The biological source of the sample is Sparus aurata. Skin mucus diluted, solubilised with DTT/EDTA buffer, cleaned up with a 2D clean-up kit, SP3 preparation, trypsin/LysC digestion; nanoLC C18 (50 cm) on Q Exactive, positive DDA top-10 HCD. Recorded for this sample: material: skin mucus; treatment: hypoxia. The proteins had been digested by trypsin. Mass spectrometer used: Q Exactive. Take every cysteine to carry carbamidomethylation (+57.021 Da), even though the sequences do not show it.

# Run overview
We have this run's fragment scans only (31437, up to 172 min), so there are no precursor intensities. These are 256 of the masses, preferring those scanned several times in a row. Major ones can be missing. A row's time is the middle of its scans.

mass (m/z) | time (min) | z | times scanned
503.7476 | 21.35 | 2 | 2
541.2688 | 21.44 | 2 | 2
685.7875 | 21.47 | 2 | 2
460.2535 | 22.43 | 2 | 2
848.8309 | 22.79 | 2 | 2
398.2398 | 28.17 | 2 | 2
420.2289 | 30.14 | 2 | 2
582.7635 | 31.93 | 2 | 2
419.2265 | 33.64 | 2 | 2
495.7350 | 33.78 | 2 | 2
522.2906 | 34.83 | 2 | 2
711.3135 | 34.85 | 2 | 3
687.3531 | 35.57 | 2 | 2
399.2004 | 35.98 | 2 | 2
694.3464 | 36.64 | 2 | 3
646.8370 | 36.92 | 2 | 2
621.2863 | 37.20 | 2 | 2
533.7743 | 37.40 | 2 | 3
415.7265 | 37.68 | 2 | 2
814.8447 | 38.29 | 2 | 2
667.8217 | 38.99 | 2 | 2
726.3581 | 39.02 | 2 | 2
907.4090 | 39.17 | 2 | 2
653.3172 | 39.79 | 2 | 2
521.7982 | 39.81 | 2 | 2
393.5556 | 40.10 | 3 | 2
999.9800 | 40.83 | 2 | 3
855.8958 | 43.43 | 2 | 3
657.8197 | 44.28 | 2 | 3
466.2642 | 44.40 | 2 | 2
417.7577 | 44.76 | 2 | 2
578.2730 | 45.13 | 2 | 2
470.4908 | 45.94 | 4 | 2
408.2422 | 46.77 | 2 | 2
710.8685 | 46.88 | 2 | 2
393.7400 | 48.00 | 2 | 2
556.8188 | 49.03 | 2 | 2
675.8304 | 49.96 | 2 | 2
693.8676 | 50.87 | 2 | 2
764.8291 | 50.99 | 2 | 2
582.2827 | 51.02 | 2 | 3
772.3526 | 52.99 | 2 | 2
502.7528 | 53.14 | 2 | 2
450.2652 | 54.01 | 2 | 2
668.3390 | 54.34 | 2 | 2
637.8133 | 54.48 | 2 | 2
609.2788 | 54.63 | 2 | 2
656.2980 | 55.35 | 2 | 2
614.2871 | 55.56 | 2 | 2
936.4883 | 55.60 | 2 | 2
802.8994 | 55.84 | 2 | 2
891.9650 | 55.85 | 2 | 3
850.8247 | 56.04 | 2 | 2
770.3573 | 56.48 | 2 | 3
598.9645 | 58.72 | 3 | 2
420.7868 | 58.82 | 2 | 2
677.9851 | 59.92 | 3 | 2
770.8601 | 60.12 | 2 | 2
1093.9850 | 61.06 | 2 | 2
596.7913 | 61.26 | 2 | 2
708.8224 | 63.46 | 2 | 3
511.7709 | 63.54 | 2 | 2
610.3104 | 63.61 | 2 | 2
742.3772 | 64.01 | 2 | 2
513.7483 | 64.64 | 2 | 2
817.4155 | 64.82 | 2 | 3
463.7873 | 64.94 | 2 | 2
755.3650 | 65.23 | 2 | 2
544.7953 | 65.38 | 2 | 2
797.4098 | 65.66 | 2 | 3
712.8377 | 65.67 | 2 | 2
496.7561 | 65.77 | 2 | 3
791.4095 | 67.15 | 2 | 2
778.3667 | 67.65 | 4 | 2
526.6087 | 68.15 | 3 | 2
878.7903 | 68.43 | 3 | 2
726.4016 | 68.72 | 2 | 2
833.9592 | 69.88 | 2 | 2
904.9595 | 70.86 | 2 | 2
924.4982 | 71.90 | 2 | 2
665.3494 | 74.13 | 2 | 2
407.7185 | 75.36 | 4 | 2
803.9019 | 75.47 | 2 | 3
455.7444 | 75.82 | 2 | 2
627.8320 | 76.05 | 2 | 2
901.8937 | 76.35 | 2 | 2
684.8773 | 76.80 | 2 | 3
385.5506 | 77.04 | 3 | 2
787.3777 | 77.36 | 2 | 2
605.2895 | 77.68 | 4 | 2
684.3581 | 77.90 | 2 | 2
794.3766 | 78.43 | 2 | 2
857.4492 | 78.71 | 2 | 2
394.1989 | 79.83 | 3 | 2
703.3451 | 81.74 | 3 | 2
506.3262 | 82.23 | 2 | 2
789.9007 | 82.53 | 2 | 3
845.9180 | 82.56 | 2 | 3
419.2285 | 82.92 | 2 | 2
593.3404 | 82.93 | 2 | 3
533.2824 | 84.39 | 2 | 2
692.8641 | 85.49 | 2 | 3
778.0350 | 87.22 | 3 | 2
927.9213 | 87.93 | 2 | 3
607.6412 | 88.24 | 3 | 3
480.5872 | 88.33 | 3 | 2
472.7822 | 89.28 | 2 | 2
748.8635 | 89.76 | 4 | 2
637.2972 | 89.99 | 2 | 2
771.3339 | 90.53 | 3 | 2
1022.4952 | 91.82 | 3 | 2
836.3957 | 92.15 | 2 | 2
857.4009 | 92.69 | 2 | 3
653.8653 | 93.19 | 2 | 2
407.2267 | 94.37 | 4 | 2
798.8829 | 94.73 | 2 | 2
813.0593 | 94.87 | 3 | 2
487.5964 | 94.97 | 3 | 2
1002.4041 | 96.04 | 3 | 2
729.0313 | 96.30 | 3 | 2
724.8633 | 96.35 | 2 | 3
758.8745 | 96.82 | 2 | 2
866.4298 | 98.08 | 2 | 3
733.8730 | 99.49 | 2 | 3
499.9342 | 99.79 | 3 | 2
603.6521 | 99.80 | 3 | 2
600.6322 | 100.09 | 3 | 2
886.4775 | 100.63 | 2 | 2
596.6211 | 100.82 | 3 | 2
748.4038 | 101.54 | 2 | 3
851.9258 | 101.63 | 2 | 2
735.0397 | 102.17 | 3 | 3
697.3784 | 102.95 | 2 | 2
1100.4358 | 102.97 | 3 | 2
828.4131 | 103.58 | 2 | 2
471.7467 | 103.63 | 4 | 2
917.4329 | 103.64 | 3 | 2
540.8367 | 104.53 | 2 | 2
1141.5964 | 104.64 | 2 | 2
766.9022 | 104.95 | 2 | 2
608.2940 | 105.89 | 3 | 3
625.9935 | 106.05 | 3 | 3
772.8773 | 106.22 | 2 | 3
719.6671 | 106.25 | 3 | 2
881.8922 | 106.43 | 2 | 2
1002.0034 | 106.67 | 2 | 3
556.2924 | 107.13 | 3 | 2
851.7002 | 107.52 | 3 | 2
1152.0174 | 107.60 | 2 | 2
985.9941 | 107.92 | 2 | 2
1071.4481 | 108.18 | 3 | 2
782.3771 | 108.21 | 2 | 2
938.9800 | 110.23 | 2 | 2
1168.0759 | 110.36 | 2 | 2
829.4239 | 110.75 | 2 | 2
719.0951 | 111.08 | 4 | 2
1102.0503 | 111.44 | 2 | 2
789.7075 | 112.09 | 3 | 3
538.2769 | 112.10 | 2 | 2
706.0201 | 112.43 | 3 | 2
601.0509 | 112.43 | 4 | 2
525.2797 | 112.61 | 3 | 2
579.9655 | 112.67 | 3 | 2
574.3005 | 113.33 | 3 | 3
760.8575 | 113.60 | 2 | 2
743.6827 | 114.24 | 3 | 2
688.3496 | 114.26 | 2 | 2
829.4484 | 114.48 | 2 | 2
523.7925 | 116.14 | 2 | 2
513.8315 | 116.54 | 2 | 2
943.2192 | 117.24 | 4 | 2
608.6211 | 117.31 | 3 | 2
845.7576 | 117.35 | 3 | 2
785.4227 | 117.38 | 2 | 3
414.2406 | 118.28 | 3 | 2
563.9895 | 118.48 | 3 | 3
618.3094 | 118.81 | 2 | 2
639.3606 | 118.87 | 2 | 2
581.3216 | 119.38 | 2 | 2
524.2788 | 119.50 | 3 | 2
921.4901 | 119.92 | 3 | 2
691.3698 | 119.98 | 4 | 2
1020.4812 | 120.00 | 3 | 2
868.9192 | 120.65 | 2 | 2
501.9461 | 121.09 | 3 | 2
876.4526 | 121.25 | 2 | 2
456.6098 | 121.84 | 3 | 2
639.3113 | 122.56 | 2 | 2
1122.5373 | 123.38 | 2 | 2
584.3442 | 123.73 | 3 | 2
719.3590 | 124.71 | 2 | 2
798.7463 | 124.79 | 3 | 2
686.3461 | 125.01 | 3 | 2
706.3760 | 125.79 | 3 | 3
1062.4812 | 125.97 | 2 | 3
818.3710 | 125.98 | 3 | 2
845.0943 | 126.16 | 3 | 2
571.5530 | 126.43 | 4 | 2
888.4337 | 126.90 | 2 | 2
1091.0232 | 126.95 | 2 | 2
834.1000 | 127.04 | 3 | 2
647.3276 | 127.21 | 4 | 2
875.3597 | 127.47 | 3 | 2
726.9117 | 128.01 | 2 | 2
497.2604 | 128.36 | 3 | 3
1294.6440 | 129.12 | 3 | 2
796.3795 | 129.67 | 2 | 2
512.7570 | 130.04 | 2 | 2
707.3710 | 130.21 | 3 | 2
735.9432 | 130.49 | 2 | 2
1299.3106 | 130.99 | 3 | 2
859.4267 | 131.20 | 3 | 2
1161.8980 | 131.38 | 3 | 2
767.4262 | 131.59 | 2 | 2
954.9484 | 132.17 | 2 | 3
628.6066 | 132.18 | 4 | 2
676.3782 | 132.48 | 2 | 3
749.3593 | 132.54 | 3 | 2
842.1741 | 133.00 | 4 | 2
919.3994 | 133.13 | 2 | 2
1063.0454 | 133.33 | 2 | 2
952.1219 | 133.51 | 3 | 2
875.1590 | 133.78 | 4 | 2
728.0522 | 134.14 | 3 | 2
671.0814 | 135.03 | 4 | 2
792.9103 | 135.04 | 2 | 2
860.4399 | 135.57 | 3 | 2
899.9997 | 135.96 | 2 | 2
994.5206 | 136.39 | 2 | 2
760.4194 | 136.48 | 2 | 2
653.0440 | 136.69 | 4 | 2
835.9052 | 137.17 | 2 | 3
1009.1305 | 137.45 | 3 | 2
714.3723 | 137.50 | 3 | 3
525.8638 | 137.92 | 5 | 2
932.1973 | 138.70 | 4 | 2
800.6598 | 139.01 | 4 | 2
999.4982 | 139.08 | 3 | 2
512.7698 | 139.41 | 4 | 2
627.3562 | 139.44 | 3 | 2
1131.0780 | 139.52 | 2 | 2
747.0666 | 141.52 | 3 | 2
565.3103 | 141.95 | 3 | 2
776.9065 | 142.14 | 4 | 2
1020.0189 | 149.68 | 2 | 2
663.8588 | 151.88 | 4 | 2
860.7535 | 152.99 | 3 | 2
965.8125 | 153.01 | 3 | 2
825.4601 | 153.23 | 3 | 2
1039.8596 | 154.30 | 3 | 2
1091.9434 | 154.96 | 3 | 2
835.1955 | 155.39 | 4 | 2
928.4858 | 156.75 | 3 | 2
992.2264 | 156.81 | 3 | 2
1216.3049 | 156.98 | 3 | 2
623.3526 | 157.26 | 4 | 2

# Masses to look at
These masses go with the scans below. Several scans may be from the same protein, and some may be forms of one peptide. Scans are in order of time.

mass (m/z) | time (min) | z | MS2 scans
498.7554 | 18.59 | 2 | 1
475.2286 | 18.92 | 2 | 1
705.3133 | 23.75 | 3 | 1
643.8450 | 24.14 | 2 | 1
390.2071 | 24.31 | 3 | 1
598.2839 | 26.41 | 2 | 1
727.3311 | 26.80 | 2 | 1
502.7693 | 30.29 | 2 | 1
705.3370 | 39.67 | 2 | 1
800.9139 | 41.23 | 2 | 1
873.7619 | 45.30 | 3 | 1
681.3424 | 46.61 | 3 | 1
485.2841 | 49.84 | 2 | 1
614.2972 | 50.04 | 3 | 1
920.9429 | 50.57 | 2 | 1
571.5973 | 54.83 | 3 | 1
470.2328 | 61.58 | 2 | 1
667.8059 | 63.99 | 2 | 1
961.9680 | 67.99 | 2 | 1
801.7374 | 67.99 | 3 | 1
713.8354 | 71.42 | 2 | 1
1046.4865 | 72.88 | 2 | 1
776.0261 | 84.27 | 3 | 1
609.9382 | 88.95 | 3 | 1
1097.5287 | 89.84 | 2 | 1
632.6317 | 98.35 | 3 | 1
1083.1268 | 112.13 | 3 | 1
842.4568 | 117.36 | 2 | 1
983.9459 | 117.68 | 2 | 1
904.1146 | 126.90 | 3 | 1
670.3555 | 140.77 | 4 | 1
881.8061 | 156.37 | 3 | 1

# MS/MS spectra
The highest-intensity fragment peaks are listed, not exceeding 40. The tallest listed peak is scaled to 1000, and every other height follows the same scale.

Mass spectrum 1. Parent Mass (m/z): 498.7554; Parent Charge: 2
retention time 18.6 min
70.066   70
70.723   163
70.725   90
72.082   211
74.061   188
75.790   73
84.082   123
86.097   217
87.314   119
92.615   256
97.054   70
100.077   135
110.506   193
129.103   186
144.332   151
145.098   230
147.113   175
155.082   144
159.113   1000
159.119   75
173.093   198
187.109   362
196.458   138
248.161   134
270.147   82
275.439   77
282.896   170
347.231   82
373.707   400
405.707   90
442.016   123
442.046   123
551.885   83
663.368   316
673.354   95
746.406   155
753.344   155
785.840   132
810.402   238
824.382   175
Call: SVM(ox)GGTTVTK
Estimated confidence: 99%
Explained peaks:
immonium V 72.082
immonium T 74.061
immonium K-NH3 84.082
y1-H2O 129.103
y1 147.113
a2 159.113
b2 187.109
y2 248.161
b3-CH4SO 270.147
y3 347.231
y8-CH4SO++ 373.707
y8++ 405.707
y7 663.368
y8-CH4SO 746.406
y8 810.402

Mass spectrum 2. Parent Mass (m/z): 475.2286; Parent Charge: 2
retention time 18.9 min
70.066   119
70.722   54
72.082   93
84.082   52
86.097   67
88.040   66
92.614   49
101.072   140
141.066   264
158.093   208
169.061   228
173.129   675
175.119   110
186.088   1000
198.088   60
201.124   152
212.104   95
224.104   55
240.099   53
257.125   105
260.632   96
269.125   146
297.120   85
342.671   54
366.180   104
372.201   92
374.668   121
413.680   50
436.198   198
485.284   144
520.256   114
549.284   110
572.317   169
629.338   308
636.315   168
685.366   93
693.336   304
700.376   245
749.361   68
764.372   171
Call: ANAGSLNM(ox)R
Estimated confidence: 99%
Explained peaks:
immonium L/I 86.097
a2 158.093
b2-NH3 169.061
internal SL-CO 173.129
y1 175.119
b2 186.088
internal SL 201.124
b3-NH3 240.099
b3 257.125
b4-NH3 297.120
y3-CH4SO 372.201
y3 436.198
y4-CH4SO 485.284
y4 549.284
y5-CH4SO 572.317
y6-CH4SO 629.338
y5 636.315
y6 693.336
y7-CH4SO 700.376
y7 764.372

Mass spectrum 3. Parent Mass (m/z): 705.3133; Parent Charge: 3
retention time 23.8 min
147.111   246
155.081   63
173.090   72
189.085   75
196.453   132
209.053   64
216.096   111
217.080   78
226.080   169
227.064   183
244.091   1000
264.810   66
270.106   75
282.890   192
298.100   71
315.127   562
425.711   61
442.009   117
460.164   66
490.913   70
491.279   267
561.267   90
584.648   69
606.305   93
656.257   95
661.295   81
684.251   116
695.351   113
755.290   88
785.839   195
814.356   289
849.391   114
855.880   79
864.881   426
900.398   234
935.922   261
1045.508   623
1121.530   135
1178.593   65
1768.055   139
Call: DQAATGGEDSHPVQDDGSTVK
Estimated confidence: 99%
Explained peaks:
y1 147.111
internal AT-H2O 155.081
internal AT 173.090
internal ST 189.085
a2 216.096
b2-H2O 226.080
b2-NH3 227.064
b2 244.091
b3-NH3 298.100
b3 315.127
y5 491.279
y6 606.305
y15++ 785.839
y16++ 814.356
y8 849.391
y17-H2O++ 855.880
y17++ 864.881
y18++ 900.398
y19++ 935.922
y10 1045.508

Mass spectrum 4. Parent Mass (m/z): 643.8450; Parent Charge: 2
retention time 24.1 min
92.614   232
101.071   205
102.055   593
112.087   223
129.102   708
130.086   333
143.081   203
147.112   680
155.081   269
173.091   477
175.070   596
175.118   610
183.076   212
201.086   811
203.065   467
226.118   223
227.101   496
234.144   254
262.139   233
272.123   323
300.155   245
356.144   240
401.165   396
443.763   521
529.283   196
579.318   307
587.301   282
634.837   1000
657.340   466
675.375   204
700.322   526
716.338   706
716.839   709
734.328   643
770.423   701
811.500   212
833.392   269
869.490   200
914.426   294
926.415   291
Call: EAAEVLQTNRR
Estimated confidence: 99%
Explained peaks:
immonium Q 101.071
a1 102.055
immonium R-NH3 112.087
internal AA 143.081
a2 173.091
y1 175.118
b2-H2O 183.076
b2 201.086
b3 272.123
internal AEV 300.155
b4 401.165
y7++ 443.763
y4-NH3 529.283
y10++ 579.318
precursor-H2O++ 634.837
y5-NH3 657.340
y6-NH3 770.423
y7-NH3 869.490

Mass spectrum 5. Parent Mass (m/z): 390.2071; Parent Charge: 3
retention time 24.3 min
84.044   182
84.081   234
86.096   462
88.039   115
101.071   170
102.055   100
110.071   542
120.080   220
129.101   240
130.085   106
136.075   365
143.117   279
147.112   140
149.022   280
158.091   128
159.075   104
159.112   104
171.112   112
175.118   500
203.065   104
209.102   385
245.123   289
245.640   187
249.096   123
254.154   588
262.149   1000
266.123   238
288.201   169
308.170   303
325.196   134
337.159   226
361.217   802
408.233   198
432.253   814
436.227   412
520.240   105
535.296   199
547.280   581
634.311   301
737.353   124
Call: VAHQVSDAVSR
Estimated confidence: 99%
Explained peaks:
immonium Q-NH3 84.044
immonium D 88.039
immonium Q 101.071
immonium H 110.071
a2 143.117
y1-NH3 158.091
b2 171.112
y1 175.118
internal SD 203.065
internal AH 209.102
y2-NH3 245.123
y2 262.149
internal HQ 266.123
b3 308.170
internal AHQ 337.159
y3 361.217
a4 408.233
y4 432.253
b4 436.227
b5 535.296
y5 547.280
y6 634.311
b7 737.353

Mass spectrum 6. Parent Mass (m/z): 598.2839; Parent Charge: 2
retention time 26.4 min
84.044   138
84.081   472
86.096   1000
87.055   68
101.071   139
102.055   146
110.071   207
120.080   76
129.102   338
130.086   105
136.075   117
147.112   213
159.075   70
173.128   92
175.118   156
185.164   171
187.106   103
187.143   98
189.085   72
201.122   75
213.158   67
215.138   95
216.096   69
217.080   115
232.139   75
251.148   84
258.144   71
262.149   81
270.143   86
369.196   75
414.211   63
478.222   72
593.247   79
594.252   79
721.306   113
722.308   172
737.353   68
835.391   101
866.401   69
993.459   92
Call: SEIESSPQYR
Estimated confidence: 65%
Also possible: anything else 35%
Explained peaks:
immonium E-H2O 84.044
immonium L/I 86.096
immonium Q 101.071
immonium E 102.055
immonium Y 136.075
y1 175.118
a2 189.085
b2 217.080
y6 737.353
y7 866.401

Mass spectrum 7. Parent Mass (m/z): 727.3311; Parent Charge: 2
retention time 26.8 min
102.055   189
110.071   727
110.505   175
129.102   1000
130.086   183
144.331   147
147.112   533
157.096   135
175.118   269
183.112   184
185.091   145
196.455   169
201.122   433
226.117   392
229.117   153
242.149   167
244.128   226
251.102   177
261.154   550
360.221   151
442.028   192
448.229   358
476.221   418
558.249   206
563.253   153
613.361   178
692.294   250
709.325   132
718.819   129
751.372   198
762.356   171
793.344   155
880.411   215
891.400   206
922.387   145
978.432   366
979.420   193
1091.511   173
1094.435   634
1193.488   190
Call: (pyro)-QNLHSETEGDVNK
Estimated confidence: 99%
Explained peaks:
immonium E 102.055
immonium H 110.071
y1-H2O 129.102
y1-NH3 130.086
y1 147.112
y2-NH3 244.128
y2 261.154
y3 360.221
a4 448.229
b4 476.221
y10++ 558.249
b5 563.253
b6 692.294
precursor-NH3++ 718.819
y7 762.356
b7 793.344
y8 891.400
b8 922.387
y9 978.432
b10 1094.435
b11 1193.488

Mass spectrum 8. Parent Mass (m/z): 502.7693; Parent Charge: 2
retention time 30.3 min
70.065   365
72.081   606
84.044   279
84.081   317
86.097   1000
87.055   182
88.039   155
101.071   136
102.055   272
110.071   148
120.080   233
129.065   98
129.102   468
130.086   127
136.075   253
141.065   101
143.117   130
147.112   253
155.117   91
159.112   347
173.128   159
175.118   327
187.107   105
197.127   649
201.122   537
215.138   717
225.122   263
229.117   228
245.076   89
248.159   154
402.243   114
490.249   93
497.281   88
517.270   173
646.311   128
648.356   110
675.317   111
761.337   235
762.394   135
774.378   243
Call: ELNSAELTK
Estimated confidence: 90%
Explained peaks:
immonium E-H2O 84.044
immonium K-NH3 84.081
immonium L/I 86.097
immonium N 87.055
a1 102.055
y1-H2O 129.102
y1-NH3 130.086
y1 147.112
a2 215.138
b2-H2O 225.122
y2 248.159
y6 648.356
y7 762.394

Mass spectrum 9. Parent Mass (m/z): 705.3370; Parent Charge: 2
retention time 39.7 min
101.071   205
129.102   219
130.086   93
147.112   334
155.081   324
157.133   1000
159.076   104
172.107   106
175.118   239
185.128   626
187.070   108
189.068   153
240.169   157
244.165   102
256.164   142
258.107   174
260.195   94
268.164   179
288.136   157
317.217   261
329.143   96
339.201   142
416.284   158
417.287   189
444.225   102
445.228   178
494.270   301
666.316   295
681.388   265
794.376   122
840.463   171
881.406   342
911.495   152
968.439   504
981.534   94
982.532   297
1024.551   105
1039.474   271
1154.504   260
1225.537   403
Call: AIADASSQGDYGVR
Estimated confidence: 99%
Explained peaks:
immonium Q 101.071
a2 157.133
internal AS 159.076
y1 175.118
b2 185.128
internal AD 187.070
b3 256.164
internal ADA 258.107
y4 494.270
y6 666.316
y7 794.376
y8 881.406
y9 968.439
y10 1039.474
y11 1154.504
y12 1225.537

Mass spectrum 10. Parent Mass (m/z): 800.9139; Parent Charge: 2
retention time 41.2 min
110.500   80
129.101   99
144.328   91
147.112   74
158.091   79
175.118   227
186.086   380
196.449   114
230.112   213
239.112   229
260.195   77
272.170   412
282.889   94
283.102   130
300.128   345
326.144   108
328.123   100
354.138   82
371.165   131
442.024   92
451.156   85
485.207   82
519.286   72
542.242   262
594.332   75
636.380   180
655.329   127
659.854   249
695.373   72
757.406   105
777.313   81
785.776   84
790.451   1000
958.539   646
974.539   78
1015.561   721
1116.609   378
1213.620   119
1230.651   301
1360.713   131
Call: ANNANTGPAPGPGPIPR
Estimated confidence: 99%
Explained peaks:
a2 158.091
y1 175.118
b2 186.086
y2 272.170
b3-NH3 283.102
b3 300.128
b4-NH3 354.138
b4 371.165
b5 485.207
internal PGPGPI 519.286
y6 636.380
y8 790.451
y10 958.539
y11 1015.561
y12 1116.609
y13-NH3 1213.620
y13 1230.651

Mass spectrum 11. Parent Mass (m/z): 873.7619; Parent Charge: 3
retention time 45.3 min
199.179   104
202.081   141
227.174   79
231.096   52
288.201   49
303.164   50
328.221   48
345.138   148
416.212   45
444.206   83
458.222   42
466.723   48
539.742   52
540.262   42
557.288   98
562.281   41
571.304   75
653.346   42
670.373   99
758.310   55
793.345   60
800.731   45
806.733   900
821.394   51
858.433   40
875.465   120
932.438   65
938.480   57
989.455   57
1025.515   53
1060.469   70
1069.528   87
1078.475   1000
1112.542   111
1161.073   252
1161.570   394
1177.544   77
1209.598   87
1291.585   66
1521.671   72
Call: SNPPSSSSPRPPLPSAAGPQSGASTER
Estimated confidence: 90%
Explained peaks:
b2 202.081
y9++ 466.723
y25+++ 806.733
y9 932.438
y19++ 938.480
y10 989.455
y21++ 1025.515
y23++ 1112.542
y24++ 1161.073
y24++ M+1 1161.570
y25++ 1209.598

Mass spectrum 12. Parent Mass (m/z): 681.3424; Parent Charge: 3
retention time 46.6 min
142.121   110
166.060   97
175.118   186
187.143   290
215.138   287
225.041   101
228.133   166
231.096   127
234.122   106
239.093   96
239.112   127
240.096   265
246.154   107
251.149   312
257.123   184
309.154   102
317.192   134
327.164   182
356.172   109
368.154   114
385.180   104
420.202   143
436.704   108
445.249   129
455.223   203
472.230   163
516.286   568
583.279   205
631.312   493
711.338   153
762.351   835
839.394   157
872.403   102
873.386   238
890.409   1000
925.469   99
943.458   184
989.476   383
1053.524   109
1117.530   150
Call: ITPTQQQQQVQMDAQAAR
Estimated confidence: 99%
Explained peaks:
y1 175.118
a2 187.143
b2 215.138
internal QV 228.133
y2 246.154
internal QQ 257.123
internal PTQ-H2O 309.154
y3 317.192
internal PTQ 327.164
internal QQQ 385.180
y8-H2O++ 436.704
y4 445.249
internal PTQQ 455.223
y5 516.286
internal PTQQQ 583.279
y6 631.312
internal PTQQQQ 711.338
y7 762.351
y8-H2O 872.403
y8-NH3 873.386
y8 890.409
b8 925.469
y9 989.476
b9 1053.524
y10 1117.530

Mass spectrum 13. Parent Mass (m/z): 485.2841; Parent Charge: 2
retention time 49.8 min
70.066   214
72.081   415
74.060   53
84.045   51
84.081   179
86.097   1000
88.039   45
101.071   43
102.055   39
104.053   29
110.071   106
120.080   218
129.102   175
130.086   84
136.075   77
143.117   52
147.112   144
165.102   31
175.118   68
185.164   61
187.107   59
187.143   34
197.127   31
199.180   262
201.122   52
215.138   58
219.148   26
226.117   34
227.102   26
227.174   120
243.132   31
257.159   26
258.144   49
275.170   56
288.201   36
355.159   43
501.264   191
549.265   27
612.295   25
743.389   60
Call: LLLEPEQK
Estimated confidence: 99%
Explained peaks:
immonium P 70.066
immonium E-H2O 84.045
immonium K-NH3 84.081
immonium L/I 86.097
immonium Q 101.071
immonium E 102.055
y1-H2O 129.102
y1-NH3 130.086
y1 147.112
a2 199.180
internal LE-CO 215.138
internal EP 227.102
b2 227.174
internal LE 243.132
y2-H2O 257.159
y2-NH3 258.144
y2 275.170
internal PEQ 355.159
y4 501.264
y5-H2O 612.295
y6 743.389

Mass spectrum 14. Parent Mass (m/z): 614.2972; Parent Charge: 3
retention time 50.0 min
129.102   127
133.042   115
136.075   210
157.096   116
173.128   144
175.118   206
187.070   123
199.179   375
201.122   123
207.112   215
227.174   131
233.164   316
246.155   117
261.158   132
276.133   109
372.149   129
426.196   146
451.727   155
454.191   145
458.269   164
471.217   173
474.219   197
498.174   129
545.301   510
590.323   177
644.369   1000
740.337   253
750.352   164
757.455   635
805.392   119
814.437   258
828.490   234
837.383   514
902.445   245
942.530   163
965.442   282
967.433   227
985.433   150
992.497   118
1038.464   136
Call: LLDGEGSLASGTGSSTSSSK
Estimated confidence: 60%
Also possible: anything else 40%
Explained peaks:
y1-H2O 129.102
a2 199.179
b2 227.174
y8 740.337
y17++ 750.352
y11-H2O 967.433
y11 985.433
y12-H2O 1038.464

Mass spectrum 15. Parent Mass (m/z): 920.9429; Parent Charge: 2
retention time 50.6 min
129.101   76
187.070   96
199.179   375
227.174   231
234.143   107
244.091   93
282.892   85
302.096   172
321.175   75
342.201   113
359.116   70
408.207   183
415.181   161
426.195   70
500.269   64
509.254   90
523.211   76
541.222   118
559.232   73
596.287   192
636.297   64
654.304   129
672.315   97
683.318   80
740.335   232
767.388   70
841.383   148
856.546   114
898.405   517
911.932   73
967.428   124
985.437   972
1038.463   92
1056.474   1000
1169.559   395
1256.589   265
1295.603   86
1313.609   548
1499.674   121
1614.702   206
Call: LLDGEGSLASGTGSSTSSSK
Estimated confidence: 99%
Explained peaks:
y1-H2O 129.101
internal GE 187.070
a2 199.179
b2 227.174
y2 234.143
internal GEG 244.091
internal DGE 302.096
y3 321.175
b3 342.201
internal DGEG 359.116
y4 408.207
internal LDGE 415.181
y5 509.254
y6 596.287
b7-H2O 654.304
b7 672.315
y7 683.318
y8 740.335
b8-H2O 767.388
y9 841.383
y10 898.405
precursor-H2O++ 911.932
y11-H2O 967.428
y11 985.437
y12-H2O 1038.463
y12 1056.474
y13 1169.559
y14 1256.589
y15-H2O 1295.603
y15 1313.609
y17 1499.674
y18 1614.702

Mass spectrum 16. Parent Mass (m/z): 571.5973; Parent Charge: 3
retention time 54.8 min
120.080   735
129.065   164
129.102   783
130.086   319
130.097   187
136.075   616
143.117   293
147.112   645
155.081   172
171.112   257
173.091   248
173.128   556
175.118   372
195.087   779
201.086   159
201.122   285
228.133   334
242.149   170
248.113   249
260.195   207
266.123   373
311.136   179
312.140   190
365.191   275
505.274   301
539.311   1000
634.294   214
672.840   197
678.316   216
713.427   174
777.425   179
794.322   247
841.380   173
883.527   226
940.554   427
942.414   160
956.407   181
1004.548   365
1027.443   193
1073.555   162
Call: LGGLESEADYSYSGHK
Estimated confidence: 90%
Explained peaks:
y1-H2O 129.102
y1-NH3 130.086
immonium Y 136.075
a2 143.117
y1 147.112
b2 171.112
b3 228.133
y6 678.316
y7 841.380
y8 956.407
y9 1027.443

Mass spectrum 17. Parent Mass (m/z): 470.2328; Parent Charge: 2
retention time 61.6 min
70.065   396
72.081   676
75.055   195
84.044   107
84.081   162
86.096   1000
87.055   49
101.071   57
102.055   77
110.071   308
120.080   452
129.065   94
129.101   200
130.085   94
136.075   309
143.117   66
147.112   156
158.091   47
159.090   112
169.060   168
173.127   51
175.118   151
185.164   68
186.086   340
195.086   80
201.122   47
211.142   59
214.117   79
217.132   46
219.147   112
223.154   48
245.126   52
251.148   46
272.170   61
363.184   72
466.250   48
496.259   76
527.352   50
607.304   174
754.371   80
Call: GQFPFSEK
Estimated confidence: 99%
Explained peaks:
immonium P 70.065
immonium E-H2O 84.044
immonium K-NH3 84.081
immonium Q 101.071
immonium E 102.055
immonium F 120.080
y1-H2O 129.101
y1-NH3 130.085
y1 147.112
a2 158.091
b2-NH3 169.060
b2 186.086
y3 363.184
y5 607.304
y6 754.371

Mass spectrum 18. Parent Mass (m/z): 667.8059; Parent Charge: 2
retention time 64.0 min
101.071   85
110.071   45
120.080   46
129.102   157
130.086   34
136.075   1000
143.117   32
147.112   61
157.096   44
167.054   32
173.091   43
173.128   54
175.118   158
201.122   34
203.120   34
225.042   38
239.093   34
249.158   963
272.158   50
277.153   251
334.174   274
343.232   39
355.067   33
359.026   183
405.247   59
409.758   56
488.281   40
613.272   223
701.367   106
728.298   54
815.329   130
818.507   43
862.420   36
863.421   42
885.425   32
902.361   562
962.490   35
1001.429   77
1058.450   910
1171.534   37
Call: YIGVSSDSMGYR
Estimated confidence: 99%
Explained peaks:
internal GV-CO 129.102
immonium Y 136.075
internal GV 157.096
y1 175.118
a2 249.158
b2 277.153
b3 334.174
y5 613.272
y6 728.298
y7 815.329
y8 902.361
y9 1001.429
y10 1058.450
y11 1171.534

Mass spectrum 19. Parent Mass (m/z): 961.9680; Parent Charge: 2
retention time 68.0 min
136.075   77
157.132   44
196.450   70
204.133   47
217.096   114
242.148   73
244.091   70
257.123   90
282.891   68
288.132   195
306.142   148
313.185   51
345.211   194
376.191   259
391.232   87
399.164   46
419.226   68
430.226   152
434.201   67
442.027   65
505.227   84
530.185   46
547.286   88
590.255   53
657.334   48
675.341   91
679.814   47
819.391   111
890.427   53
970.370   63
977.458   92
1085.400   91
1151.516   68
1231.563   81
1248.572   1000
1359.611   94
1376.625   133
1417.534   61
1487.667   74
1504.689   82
Call: FSALQQPSSSAGSALDSGGR
Estimated confidence: 99%
Explained peaks:
b2-H2O 217.096
internal LQ 242.148
internal QQ 257.123
b3-H2O 288.132
b3 306.142
internal ALQ 313.185
y4 376.191
a4 391.232
b4 419.226
b5 547.286
b6-H2O 657.334
b6 675.341
y15-H2O++ 679.814
y9 819.391
y10 890.427
y11 977.458
y13 1151.516
b13 1248.572
y15-NH3 1359.611
y15 1376.625
y16-NH3 1487.667
y16 1504.689

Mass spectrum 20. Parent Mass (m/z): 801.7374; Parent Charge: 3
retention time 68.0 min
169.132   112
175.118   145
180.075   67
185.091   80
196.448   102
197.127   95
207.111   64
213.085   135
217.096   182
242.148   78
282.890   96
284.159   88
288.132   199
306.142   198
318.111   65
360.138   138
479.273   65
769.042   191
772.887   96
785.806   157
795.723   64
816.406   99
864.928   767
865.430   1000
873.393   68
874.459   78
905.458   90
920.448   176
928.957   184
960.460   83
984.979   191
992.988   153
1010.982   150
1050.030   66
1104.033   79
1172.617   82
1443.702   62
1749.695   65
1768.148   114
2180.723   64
Call: FSALQQPSSSAGSALDSGGRVPQR
Estimated confidence: 90%
Explained peaks:
y1 175.118
a2 207.111
b2-H2O 217.096
b3-H2O 288.132
b3 306.142
y16++ 772.887
precursor-H2O+++ 795.723
y17++ 816.406
y18++ 864.928
y18++ M+1 865.430
y19-NH3++ 920.448
y19++ 928.957
y20++ 992.988

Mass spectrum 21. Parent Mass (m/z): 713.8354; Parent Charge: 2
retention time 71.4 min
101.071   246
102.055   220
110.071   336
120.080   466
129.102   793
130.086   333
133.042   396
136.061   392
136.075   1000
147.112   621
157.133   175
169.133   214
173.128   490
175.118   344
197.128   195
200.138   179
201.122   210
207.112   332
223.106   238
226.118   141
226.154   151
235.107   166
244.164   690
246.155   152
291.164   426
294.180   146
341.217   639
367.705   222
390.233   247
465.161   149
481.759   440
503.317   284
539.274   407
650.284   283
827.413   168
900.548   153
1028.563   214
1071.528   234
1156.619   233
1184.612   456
Call: no reliable match

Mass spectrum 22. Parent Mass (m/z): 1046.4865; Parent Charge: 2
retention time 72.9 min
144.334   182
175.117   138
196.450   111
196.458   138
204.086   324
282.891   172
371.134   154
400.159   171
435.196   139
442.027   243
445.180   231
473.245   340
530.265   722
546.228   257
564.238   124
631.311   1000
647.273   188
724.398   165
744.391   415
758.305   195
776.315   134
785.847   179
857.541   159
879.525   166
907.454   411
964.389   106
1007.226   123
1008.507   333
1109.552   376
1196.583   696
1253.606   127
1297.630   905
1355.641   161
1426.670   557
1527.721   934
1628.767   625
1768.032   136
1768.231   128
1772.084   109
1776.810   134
Call: GGGGSFTTETSTTYITGPGGSR at M+1
Estimated confidence: 99%
Explained peaks:
y1 175.117
b6-H2O 445.180
y5 473.245
y6 530.265
b7-H2O 546.228
b7 564.238
y7 631.311
b8-H2O 647.273
y8 744.391
b9-H2O 776.315
y9 907.454
b11-H2O 964.389
y10 1008.507
y11 1109.552
y12 1196.583
y13 1297.630
y14 1426.670
y15 1527.721
y16 1628.767

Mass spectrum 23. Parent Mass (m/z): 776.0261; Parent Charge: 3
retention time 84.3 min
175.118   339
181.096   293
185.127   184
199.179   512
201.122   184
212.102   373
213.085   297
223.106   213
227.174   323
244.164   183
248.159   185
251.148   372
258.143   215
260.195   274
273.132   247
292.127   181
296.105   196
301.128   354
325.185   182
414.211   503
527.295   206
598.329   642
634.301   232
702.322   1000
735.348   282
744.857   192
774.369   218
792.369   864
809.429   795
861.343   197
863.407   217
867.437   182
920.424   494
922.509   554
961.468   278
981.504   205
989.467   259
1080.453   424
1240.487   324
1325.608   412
Call: unassigned

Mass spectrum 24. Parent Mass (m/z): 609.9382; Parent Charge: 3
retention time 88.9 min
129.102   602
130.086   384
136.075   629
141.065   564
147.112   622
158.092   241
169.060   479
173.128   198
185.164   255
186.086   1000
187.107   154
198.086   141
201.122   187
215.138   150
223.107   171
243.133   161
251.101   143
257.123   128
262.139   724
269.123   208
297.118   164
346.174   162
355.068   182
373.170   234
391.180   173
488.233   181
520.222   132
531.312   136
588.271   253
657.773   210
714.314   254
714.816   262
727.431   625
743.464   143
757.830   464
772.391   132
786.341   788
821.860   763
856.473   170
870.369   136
Call: ANAGSLNMRDMFEEDK
Estimated confidence: 99%
Explained peaks:
y1-H2O 129.102
y1-NH3 130.086
y1 147.112
a2 158.092
b2-NH3 169.060
internal SL-CO 173.128
b2 186.086
internal SL 201.122
b3 257.123
y2 262.139
b4-NH3 297.118
y3-H2O 373.170
y3 391.180
y4 520.222
y10++ 657.773
y11++ 714.314
y11++ M+1 714.816
y12++ 757.830
y13++ 786.341
y14++ 821.860
y15-NH3++ 870.369

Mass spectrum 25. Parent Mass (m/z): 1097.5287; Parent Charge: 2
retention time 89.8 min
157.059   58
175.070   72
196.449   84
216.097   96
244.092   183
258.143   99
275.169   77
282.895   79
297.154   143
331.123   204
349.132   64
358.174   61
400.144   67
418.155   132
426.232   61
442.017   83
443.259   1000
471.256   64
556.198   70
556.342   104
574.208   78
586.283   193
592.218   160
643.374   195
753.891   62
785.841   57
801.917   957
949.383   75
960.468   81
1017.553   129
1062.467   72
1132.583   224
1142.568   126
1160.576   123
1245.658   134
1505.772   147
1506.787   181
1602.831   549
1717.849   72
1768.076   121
Call: SSSSQDPPYLDTSSVSLPAQK
Estimated confidence: 99%
Explained peaks:
b2-H2O 157.059
b2 175.070
internal SQ 216.097
b3-H2O 244.092
y2-NH3 258.143
y2 275.169
internal PAQ 297.154
b4-H2O 331.123
b4 349.132
internal PPY 358.174
internal SSQD 418.155
y4-NH3 426.232
y4 443.259
internal PPYL 471.256
y5 556.342
b6-H2O 574.208
internal PPYLD 586.283
b6 592.218
y6 643.374
y15++ 801.917
b9 949.383
y10 1017.553
b10 1062.467
y11 1132.583
y12 1245.658
y14 1505.772
y14 M+1 1506.787
y15 1602.831
y16 1717.849

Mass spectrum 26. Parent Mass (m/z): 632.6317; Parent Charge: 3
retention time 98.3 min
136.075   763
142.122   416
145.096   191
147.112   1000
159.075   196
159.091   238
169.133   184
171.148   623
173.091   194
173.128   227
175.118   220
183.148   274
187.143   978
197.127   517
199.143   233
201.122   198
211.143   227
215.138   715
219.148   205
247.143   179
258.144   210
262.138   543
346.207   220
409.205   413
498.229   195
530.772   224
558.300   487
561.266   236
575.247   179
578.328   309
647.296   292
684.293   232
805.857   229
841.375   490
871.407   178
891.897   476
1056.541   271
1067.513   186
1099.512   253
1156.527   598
Call: ITASETHGPMGEYLFDK
Estimated confidence: 99%
Explained peaks:
immonium Y 136.075
internal TA-CO 145.096
y1 147.112
internal AS 159.075
internal TA 173.091
a2 187.143
b2-H2O 197.127
b2 215.138
y2 262.138
y3 409.205
y11++ 647.296
y14++ 805.857
y15++ 841.375
y7 871.407
y16++ 891.897
y9 1099.512
y10 1156.527

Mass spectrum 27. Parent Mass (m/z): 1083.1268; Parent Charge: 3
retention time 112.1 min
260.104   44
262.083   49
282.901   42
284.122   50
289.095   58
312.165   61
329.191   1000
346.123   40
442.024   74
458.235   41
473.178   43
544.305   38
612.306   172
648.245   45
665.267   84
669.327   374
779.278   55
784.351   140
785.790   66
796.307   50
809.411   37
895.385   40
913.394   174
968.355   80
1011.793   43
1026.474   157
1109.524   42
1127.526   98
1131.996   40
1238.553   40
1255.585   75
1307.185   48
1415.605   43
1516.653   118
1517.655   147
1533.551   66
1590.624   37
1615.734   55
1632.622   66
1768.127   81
Call: VCGYNAMGDGYETDVVTCQTLEDGPGEPGR
Estimated confidence: 99%
Explained peaks:
b2 260.104
internal TC 262.083
internal PGE 284.122
internal CQ 289.095
y3-NH3 312.165
y3 329.191
internal ETD 346.123
y4 458.235
y6 612.306
b6-NH3 648.245
b6 665.267
y7 669.327
b7-NH3 779.278
y8 784.351
b7 796.307
y9-H2O 895.385
y9 913.394
b9 968.355
y10 1026.474
y11-H2O 1109.524
y11 1127.526
y21-NH3++ 1131.996
y12-NH3 1238.553
y12 1255.585
y13 1415.605
y14 1516.653
y14 M+1 1517.655
b14 1533.551
y15 1615.734
b15 1632.622

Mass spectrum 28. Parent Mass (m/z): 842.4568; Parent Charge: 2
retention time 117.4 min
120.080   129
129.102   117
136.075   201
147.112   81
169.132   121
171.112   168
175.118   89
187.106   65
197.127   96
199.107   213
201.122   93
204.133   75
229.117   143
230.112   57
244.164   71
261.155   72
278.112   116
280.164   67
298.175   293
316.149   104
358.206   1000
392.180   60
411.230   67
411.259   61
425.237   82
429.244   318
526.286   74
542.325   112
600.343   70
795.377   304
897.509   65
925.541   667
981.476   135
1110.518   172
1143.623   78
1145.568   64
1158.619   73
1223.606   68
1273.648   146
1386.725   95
Call: TPVLDFNNQLLAPGGK
Estimated confidence: 99%
Explained peaks:
immonium F 120.080
y1-H2O 129.102
y1 147.112
internal PV-CO 169.132
a2 171.112
y2-NH3 187.106
internal PV 197.127
b2 199.107
internal LD-CO 201.122
y2 204.133
internal LD 229.117
y3 261.155
b3-H2O 280.164
b3 298.175
y4 358.206
b4 411.259
internal PVLD 425.237
y5 429.244
b5 526.286
y6 542.325
y9 897.509
y11 1158.619
y12 1273.648
y13 1386.725
Likely interfering peptide: YLDALESVPTMYQR, charge 2, m/z 843.41; its peaks: y1 175.118, b3 392.180, y6 795.377, y8 981.476, y9 1110.518, y10 1223.606

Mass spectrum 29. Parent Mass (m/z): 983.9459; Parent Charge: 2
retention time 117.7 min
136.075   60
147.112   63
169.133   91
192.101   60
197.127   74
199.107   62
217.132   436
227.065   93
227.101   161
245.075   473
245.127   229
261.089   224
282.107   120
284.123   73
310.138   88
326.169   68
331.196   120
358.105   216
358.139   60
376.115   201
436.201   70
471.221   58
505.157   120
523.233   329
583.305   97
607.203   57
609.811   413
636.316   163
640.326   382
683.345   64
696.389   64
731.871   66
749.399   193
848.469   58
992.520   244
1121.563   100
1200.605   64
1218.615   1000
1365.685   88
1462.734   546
Call: DIIEEEEQALDASSSSDK at M+1
Estimated confidence: 60%
Also possible: RPNGSCSRGMGGGRTM(ox)GGR 15%; anything else 25%
More than one peptide fits the precursor and some of the fragments.
Explained peaks for the leading candidate:
y1 147.112
y4 436.201
y5 523.233

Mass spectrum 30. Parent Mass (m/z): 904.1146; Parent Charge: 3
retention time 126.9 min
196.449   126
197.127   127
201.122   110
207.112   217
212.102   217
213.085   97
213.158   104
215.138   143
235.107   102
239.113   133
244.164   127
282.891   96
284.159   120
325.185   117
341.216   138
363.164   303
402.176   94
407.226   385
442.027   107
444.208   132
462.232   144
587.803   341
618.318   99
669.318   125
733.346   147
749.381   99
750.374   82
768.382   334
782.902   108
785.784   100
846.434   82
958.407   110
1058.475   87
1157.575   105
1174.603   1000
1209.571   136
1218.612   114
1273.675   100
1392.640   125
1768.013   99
Call: SFQVNGDSAETSLTVPNLTENVPYK
Estimated confidence: 90%
Explained peaks:
internal VP 197.127
internal SL 201.122
a2 207.112
internal PN 212.102
internal LT 215.138
b2 235.107
internal PNL 325.185
b3 363.164
y3 407.226
internal TENV 444.208
b4 462.232
y10++ 587.803
internal PNLTEN 669.318
y6 749.381
y10-NH3 1157.575
y10 1174.603
y11 1273.675

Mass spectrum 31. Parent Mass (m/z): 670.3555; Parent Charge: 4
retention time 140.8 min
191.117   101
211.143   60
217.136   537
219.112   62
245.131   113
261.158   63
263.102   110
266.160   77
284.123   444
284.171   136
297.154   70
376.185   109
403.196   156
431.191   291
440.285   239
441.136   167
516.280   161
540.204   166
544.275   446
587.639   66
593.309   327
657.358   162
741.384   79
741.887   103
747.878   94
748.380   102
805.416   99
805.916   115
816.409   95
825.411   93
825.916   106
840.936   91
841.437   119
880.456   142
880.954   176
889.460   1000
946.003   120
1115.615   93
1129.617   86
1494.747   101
Call: MIPADFLIPAQSQHPIRDNLHHK
Estimated confidence: 90%
Explained peaks:
internal IP 211.143
a2 217.136
b2 245.131
internal FL 261.158
internal DF 263.102
y2-H2O 266.160
internal PAD 284.123
y2 284.171
internal PAQ 297.154
internal DFL 376.185
internal PADF 431.191
internal PADFL 544.275
y15+++ 593.309
internal PADFLI 657.358
y12++ 741.384
y12++ M+1 741.887
y13++ 805.416
y13++ M+1 805.916
y14++ 840.936
y14++ M+1 841.437
b16++ 880.456
y15-NH3++ 880.954
y15++ 889.460
y16++ 946.003
y9 1129.617

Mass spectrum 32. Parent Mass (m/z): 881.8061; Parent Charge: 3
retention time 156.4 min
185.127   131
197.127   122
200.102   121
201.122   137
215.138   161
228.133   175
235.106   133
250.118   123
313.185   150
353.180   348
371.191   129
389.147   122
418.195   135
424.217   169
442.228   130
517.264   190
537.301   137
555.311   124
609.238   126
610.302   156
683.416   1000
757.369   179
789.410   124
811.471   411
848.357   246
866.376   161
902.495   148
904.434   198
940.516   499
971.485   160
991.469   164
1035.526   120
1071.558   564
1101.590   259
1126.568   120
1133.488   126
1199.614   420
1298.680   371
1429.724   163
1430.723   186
Call: ELQALYALQALMVQMEQPANLLR
Estimated confidence: 99%
Explained peaks:
internal AL 185.127
internal QA 200.102
a2 215.138
internal VQ 228.133
internal YA 235.106
internal LQA 313.185
b3-H2O 353.180
b3 371.191
internal QME 389.147
b4-H2O 424.217
b4 442.228
b5-H2O 537.301
b5 555.311
y6 683.416
b7 789.410
y7 811.471
b8 902.495
y8 940.516
y9 1071.558
b10 1101.590
y10 1199.614
y11 1298.680
y12 1429.724
y12 M+1 1430.723

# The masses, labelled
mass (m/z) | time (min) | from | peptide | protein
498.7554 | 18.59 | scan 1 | SVM(ox)GGTTVTK | ITGB4
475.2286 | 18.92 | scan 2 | ANAGSLNM(ox)R | GPI
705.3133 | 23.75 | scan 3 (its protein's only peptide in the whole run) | DQAATGGEDSHPVQDDGSTVK | Matrin-type domain-containing protein (A0A671TNU1) (rests on one peptide)
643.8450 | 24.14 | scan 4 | EAAEVLQTNRR | ube2m
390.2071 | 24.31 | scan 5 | VAHQVSDAVSR | ALDH5A1
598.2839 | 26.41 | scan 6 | SEIESSPQYR (uncertain) | Ataxin-2-like protein (A0A671YLL6), if the peptide is right
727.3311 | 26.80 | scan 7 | (pyro)-QNLHSETEGDVNK | Ferritin (A0A671Y778)
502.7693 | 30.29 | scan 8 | ELNSAELTK | EIF4G1
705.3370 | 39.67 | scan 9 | AIADASSQGDYGVR | hpgd
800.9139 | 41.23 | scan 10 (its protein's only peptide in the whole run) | ANNANTGPAPGPGPIPR | Si:ch211-76l23.4 (A0A671X6P1) (rests on one peptide)
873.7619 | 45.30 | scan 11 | SNPPSSSSPRPPLPSAAGPQSGASTER | Ataxin-2-like protein (A0A671YLL6)
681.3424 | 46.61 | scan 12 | ITPTQQQQQVQMDAQAAR | TOLLIP
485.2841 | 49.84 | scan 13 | LLLEPEQK | DNAJC8
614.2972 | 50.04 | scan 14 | LLDGEGSLASGTGSSTSSSK (uncertain) | krt94 (or a close relative), if the peptide is right
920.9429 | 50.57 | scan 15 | LLDGEGSLASGTGSSTSSSK | krt94 (or a close relative)
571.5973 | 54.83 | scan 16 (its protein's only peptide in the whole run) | LGGLESEADYSYSGHK | ctsf (rests on one peptide)
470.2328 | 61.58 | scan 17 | GQFPFSEK | clint1a
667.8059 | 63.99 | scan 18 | YIGVSSDSMGYR | clint1a
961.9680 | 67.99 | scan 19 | FSALQQPSSSAGSALDSGGR | EIF4G1
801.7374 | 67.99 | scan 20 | FSALQQPSSSAGSALDSGGRVPQR | EIF4G1
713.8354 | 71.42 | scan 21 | no label | -
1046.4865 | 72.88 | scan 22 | GGGGSFTTETSTTYITGPGGSR at M+1 | ITGB4
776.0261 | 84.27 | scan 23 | no label | -
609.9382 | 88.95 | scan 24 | ANAGSLNMRDMFEEDK | GPI
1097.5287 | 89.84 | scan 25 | SSSSQDPPYLDTSSVSLPAQK | Ataxin-2-like protein (A0A671YLL6)
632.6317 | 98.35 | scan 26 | ITASETHGPMGEYLFDK | Ferritin (A0A671Y778)
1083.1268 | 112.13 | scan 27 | VCGYNAMGDGYETDVVTCQTLEDGPGEPGR | ITGB4
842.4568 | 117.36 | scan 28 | TPVLDFNNQLLAPGGK | EIF4G1
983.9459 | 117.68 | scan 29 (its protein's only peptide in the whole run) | DIIEEEEQALDASSSSDK at M+1 (uncertain) | Matrin-type domain-containing protein (A0A671TNU1), if the peptide is right (rests on one peptide)
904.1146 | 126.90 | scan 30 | SFQVNGDSAETSLTVPNLTENVPYK | ITGB4
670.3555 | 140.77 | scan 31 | MIPADFLIPAQSQHPIRDNLHHK | GPI
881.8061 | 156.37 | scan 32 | ELQALYALQALMVQMEQPANLLR | EIF4G1

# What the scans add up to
- Scans 1, 22, 27 and 30: 4 peptides of Integrin beta (ITGB4, A0A671XA95). These scans cover residues 1294-1323, 1505-1526, 1741-1765 and 1859-1868 of its 1874 residues.
- Scans 2, 24 and 31: 3 peptides of Glucose-6-phosphate isomerase (GPI, A0A671TGH4). These scans cover residues 18-33 and 404-426 of its 557 residues.
- Scans 7 and 26: 2 peptides of Ferritin (zgc:56095, A0A671Y778). These scans cover residues 7-19 and 156-172 of its 175 residues.
- Scans 8, 19, 20, 28 and 32: 5 peptides of Eukaryotic translation initiation factor 4 gamma 1 (EIF4G1, A0A671XZG8). These scans cover residues 1203-1218, 1255-1278, 1583-1591 and 1667-1689 of its 1745 residues.
- Scans 11 and 25: 2 peptides of Ataxin-2-like protein (LOC115571262, A0A671YLL6). These scans cover residues 346-372 and 483-503 of its 1049 residues. Scan 6 may belong here too.
- Scans 17 and 18: 2 peptides of Clathrin interactor 1a (clint1a, A0A671Z374). These scans cover residues 159-170 and 195-202 of its 618 residues.